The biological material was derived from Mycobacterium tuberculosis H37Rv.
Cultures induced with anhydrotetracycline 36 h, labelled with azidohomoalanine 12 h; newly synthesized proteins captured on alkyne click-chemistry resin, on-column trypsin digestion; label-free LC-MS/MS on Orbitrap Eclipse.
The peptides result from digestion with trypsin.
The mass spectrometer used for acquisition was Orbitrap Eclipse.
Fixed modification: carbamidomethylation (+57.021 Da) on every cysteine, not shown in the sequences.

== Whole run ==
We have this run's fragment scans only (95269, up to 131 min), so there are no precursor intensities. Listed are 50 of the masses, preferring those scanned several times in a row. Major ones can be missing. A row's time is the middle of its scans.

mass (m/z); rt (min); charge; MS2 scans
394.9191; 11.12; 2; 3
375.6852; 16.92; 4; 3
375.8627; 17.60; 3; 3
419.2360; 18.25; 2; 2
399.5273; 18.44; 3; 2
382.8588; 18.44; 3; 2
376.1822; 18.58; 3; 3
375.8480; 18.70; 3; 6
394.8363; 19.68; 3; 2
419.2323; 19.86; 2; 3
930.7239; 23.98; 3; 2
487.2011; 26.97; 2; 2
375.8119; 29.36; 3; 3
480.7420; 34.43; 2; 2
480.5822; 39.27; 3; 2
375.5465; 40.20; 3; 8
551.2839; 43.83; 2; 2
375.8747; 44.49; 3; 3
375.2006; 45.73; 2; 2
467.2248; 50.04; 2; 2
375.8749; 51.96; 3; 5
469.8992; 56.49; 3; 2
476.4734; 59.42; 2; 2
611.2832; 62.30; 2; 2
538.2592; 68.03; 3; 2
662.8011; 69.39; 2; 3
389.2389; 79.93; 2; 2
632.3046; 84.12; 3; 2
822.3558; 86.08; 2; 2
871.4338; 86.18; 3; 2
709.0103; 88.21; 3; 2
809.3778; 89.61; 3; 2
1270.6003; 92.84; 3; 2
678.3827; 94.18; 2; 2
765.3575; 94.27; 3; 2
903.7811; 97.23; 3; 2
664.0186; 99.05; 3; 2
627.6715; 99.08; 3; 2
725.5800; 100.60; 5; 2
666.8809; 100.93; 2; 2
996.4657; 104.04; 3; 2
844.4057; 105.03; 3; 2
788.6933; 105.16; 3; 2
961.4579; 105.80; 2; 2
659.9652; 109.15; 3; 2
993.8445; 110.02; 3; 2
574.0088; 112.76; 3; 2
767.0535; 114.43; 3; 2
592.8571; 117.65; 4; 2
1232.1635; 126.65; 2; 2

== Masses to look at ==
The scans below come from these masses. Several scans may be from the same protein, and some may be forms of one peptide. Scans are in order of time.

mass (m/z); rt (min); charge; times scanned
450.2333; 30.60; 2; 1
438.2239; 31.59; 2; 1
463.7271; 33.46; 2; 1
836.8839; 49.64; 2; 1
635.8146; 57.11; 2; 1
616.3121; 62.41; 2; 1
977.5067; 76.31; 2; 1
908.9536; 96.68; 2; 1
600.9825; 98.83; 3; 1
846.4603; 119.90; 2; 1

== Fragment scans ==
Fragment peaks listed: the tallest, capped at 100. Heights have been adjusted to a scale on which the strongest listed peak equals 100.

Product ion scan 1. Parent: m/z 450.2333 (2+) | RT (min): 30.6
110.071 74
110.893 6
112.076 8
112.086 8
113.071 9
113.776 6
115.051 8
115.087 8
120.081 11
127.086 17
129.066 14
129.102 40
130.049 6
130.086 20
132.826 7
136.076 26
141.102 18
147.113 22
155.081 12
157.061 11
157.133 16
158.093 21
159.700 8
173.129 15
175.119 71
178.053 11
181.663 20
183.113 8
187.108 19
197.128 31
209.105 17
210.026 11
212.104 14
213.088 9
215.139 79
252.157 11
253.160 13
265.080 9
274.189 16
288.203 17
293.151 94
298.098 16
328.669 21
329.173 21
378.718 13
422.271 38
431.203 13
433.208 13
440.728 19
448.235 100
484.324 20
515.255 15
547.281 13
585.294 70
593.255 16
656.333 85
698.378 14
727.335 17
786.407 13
Peptide call: ELAHCLR at M+1 99%
Source protein: Uncharacterized protein Rv2067c (Rv2067c, P9WLL9) (or a close relative)
Ions assigned: 175.119 is y1, 288.203 is y2, 448.235 is y3, 585.294 is y4, 293.151 is y4^2, 656.333 is y5, 328.669 is y5^2, 158.093 is y1-NH3, 593.255 is b5-H2O, 215.139 is a2, 440.728 is precursor-H2O^2, 209.105 is internal AH, 298.098 is internal HC, 110.071 is immonium H, 112.086 is immonium R-NH3, 329.173 is y5^2 13C

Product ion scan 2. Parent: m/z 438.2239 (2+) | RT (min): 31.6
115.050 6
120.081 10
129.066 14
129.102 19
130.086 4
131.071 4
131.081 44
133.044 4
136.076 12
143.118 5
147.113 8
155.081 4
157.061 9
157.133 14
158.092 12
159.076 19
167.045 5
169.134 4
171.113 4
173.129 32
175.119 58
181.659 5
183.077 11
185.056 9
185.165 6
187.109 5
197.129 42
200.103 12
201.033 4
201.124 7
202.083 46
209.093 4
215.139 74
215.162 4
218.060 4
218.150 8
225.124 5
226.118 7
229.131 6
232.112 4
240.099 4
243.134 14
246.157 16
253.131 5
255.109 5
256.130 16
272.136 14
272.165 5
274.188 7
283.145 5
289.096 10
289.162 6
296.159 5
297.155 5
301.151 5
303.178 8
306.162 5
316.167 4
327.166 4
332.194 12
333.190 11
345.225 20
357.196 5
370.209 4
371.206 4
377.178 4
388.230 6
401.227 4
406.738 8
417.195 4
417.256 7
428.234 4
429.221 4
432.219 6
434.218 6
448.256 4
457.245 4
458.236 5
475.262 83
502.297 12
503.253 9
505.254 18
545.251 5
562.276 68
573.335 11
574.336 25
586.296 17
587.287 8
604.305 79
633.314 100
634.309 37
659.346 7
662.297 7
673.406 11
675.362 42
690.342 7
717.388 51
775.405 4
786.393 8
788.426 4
Peptide call: EIAGCVAR 99%
Source protein: Uncharacterized protein Rv2067c (Rv2067c, P9WLL9) (or a close relative)
Ions assigned: 175.119 is y1, 246.157 is y2, 345.225 is y3, 505.254 is y4, 253.131 is y4^2, 562.276 is y5, 633.314 is y6, 243.134 is b2, 158.092 is y1-NH3, 229.131 is y2-NH3, 545.251 is y5-NH3, 225.124 is b2-H2O, 296.159 is b3-H2O, 215.139 is a2, 429.221 is precursor-H2O^2, 289.096 is internal AGC, 133.044 is immonium C(cam)
Likely co-fragmented peptide: SNVAGLNAK (2+), giving 147.113 is y1, 202.083 is b2, 218.150 is y2, 301.151 is b3, 332.194 is y3, 502.297 is y5, 573.335 is y6

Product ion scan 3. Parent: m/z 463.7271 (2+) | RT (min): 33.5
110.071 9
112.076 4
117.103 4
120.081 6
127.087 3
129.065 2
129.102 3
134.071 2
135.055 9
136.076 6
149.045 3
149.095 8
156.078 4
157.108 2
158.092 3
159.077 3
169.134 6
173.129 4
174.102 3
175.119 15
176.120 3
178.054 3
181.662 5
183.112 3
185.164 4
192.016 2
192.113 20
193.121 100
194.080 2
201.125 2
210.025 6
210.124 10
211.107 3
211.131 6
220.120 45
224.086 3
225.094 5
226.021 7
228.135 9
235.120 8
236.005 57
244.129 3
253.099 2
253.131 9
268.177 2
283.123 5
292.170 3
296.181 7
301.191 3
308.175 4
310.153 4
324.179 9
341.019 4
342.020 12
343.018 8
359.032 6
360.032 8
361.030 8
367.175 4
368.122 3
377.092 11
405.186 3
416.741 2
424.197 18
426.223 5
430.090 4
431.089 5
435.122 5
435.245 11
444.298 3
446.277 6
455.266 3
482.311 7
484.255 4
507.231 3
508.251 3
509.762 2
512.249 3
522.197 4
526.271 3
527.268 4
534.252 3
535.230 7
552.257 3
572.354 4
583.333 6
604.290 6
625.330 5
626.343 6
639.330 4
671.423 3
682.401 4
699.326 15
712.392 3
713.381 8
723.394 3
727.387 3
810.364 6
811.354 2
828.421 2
Peptide call: VQFQGGGPH 99%
Source protein: Diacylglycerol acyltransferase/mycolyltransferase Ag85C (fbpC, P9WQN9)
Ions assigned: 156.078 is y1, 253.131 is y2, 310.153 is y3, 367.175 is y4, 424.197 is y5, 552.257 is y6, 699.326 is y7, 228.135 is b2, 235.120 is y2-H2O, 535.230 is y6-NH3, 810.364 is y8-NH3, 210.124 is b2-H2O, 211.107 is b2-NH3, 110.071 is immonium H, 120.081 is immonium F

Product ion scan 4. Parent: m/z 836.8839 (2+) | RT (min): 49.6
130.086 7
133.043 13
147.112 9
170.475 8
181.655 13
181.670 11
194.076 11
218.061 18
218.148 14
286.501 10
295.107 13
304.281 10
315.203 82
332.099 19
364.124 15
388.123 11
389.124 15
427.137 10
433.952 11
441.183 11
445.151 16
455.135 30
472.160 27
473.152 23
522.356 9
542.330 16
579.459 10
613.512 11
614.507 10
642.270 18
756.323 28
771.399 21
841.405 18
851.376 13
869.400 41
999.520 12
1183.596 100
Peptide call: CGNGTPSDLGGDNIPAK 99%
Source protein: Diacylglycerol acyltransferase/mycolyltransferase Ag85C (fbpC, P9WQN9)
Ions assigned: 147.112 is y1, 218.148 is y2, 315.203 is y3, 542.330 is y5, 771.399 is y8, 999.520 is y10, 1183.596 is y12, 218.061 is b2, 332.099 is b3, 389.124 is b4, 130.086 is y1-NH3, 472.160 is b5-H2O, 473.152 is b5-NH3, 133.043 is a1

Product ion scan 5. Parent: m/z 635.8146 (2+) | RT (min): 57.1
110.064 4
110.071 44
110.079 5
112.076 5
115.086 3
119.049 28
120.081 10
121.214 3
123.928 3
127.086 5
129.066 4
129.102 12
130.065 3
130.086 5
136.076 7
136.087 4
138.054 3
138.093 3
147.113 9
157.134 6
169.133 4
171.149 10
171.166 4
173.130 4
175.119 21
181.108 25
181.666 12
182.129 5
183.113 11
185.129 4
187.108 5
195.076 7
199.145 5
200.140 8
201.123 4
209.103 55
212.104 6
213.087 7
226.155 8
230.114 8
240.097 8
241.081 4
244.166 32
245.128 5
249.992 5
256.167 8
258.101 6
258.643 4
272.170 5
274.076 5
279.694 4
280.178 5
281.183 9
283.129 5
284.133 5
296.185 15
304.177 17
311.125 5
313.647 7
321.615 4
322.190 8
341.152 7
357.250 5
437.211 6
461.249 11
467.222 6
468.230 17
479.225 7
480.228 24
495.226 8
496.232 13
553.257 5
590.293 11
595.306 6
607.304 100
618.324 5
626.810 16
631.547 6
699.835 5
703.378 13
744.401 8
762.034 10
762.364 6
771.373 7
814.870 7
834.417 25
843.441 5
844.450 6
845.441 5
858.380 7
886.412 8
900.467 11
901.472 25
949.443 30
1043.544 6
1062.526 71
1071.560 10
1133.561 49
Peptide call: HALDMLEQTGR 99%
Source protein: Serine/threonine-protein kinase PknA (pknA, P9WI83)
Ions assigned: 175.119 is y1, 461.249 is y4, 590.293 is y5, 703.378 is y6, 834.417 is y7, 949.443 is y8, 1062.526 is y9, 1133.561 is y10, 209.103 is b2, 322.190 is b3, 437.211 is b4, 304.177 is b3-H2O, 181.108 is a2, 626.810 is precursor-H2O^2, 110.071 is immonium H

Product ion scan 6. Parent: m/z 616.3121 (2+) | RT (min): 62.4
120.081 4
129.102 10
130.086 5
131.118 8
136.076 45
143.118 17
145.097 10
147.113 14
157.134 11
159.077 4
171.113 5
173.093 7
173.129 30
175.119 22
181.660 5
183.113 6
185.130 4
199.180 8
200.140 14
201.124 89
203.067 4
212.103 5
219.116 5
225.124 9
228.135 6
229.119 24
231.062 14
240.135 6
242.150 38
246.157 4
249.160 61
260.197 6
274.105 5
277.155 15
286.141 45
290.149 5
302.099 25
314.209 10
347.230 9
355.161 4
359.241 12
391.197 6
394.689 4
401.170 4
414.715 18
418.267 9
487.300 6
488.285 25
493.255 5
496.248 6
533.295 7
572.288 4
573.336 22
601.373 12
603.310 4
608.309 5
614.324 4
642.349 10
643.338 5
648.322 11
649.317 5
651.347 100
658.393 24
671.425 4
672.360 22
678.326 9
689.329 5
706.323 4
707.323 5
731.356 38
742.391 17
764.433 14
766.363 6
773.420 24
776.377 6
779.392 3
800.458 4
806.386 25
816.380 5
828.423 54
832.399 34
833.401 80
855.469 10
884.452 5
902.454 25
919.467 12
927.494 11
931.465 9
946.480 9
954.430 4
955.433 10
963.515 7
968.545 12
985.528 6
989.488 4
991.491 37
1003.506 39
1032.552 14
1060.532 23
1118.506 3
Peptide call: DLGLGQDDASIK 99%
Source protein: Uncharacterized protein Rv2067c (Rv2067c, P9WLL9) (or a close relative)
Ions assigned: 147.113 is y1, 260.197 is y2, 347.230 is y3, 418.267 is y4, 533.295 is y5, 648.322 is y6, 776.377 is y7, 833.401 is y8, 946.480 is y9, 1003.506 is y10, 229.119 is b2, 286.141 is b3, 129.102 is y1-H2O, 130.086 is y1-NH3, 816.380 is y8-NH3, 493.255 is y10-H2O^2, 201.124 is a2, 228.135 is internal GLG, 274.105 is internal DAS, 302.099 is internal DDA

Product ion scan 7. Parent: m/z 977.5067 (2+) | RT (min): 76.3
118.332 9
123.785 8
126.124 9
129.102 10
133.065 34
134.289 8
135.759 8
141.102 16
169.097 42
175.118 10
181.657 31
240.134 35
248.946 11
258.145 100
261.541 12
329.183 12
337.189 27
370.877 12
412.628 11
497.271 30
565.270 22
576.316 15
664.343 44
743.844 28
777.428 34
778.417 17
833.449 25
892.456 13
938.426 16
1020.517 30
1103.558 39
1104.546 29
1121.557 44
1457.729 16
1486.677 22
Peptide call: ADIQHVLN(deam)GATPPAAPAAPAA 90%
Source protein: Diacylglycerol acyltransferase/mycolyltransferase Ag85C (fbpC, P9WQN9)
Ions assigned: 258.145 is y3, 329.183 is y4, 497.271 is y6, 833.449 is y10, 565.270 is b5, 664.343 is b6, 777.428 is b7, 892.456 is b8, 1020.517 is b10, 1121.557 is b11, 1457.729 is b15, 240.134 is y3-H2O, 1103.558 is b11-H2O, 1104.546 is b11-NH3, 141.102 is internal PA-CO, 169.097 is internal PA, 337.189 is internal PPAA

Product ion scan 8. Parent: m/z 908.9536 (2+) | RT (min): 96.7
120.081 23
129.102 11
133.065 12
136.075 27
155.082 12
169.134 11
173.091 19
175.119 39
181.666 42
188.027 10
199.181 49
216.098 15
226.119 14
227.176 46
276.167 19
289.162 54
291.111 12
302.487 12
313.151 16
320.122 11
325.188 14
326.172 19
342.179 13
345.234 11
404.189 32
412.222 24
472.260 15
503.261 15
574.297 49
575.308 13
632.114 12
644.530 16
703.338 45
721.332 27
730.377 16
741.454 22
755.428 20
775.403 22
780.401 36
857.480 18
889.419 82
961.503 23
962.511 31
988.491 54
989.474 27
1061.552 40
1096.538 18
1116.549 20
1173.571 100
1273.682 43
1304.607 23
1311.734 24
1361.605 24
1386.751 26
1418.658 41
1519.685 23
Peptide call: LIATGGMGQVWEAVDNR 99%
Source protein: Serine/threonine-protein kinase PknA (pknA, P9WI83)
Ions assigned: 175.119 is y1, 289.162 is y2, 404.189 is y3, 503.261 is y4, 574.297 is y5, 703.338 is y6, 889.419 is y7, 988.491 is y8, 1116.549 is y9, 1173.571 is y10, 1304.607 is y11, 1361.605 is y12, 1418.658 is y13, 1519.685 is y14, 227.176 is b2, 199.181 is a2, 155.082 is internal AT-H2O, 173.091 is internal AT, 216.098 is internal TGG

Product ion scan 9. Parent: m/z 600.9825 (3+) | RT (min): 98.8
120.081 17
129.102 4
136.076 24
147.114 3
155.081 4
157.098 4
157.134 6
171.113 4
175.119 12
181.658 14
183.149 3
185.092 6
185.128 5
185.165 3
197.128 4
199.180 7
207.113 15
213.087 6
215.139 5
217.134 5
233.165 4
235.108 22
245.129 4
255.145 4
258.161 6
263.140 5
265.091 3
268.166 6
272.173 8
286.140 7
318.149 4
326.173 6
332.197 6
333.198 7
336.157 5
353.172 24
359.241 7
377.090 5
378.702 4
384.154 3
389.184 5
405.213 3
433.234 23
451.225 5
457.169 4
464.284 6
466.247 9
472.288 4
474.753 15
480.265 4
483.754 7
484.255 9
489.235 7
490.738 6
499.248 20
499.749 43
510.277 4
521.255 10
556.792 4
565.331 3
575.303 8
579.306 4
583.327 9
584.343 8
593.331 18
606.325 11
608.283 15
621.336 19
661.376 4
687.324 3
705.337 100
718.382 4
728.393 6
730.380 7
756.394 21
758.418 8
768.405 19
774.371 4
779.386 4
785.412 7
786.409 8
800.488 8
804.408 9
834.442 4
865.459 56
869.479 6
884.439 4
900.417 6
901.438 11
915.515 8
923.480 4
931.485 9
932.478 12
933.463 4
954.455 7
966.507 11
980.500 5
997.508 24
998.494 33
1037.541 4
Peptide call: PGLPVEYLQVPSASMGR 99%
Source protein: Diacylglycerol acyltransferase/mycolyltransferase Ag85C (fbpC, P9WQN9)
Ions assigned: 175.119 is y1, 521.255 is y5, 608.283 is y6, 705.337 is y7, 353.172 is y7^2, 804.408 is y8, 155.081 is b2, 268.166 is b3, 464.284 is b5, 593.331 is b6, 756.394 is b7, 869.479 is b8, 687.324 is y7-H2O, 980.500 is b9-NH3, 326.173 is internal PVE, 405.213 is internal YLQ, 489.235 is internal PVEY, 730.380 is internal PVEYLQ, 136.076 is immonium Y

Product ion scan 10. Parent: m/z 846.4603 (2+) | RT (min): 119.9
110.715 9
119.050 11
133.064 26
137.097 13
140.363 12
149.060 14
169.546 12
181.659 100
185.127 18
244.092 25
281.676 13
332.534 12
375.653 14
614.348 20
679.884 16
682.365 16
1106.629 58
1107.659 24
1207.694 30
Peptide call: DQLQTPLTLVGGFFR 90%
Source protein: Conserved integral membrane protein YrbE1A (yrbE1A, O07412)
Ions assigned: 682.365 is y6, 1106.629 is y10, 1207.694 is y11, 244.092 is b2

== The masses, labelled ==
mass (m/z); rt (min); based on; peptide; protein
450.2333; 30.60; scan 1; ELAHCLR at M+1; Rv2067c (or a close relative)
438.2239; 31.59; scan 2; EIAGCVAR; Rv2067c (or a close relative)
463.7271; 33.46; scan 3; VQFQGGGPH; fbpC
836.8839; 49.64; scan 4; CGNGTPSDLGGDNIPAK; fbpC
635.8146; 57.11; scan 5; HALDMLEQTGR; pknA
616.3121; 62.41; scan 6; DLGLGQDDASIK; Rv2067c (or a close relative)
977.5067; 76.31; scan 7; ADIQHVLN(deam)GATPPAAPAAPAA; fbpC
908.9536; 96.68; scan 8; LIATGGMGQVWEAVDNR; pknA
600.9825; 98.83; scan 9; PGLPVEYLQVPSASMGR; fbpC
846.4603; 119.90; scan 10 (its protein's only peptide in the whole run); DQLQTPLTLVGGFFR; yrbE1A (rests on one peptide)

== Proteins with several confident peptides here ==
- Scans 1, 2 and 6: 3 peptides of Uncharacterized protein Rv2067c (Rv2067c, P9WLL9). These scans cover residues 144-150, 177-188 and 363-370 of its 407 residues. Each could also come from a close relative.
- Scans 3, 4, 7 and 9: 4 peptides of Diacylglycerol acyltransferase/mycolyltransferase Ag85C (fbpC, P9WQN9). These scans cover residues 50-66, 70-78, 255-271 and 320-340 of its 340 residues.
- Scans 5 and 8: 2 peptides of Serine/threonine-protein kinase PknA (pknA, P9WI83). These scans cover residues 18-34 and 117-127 of its 431 residues.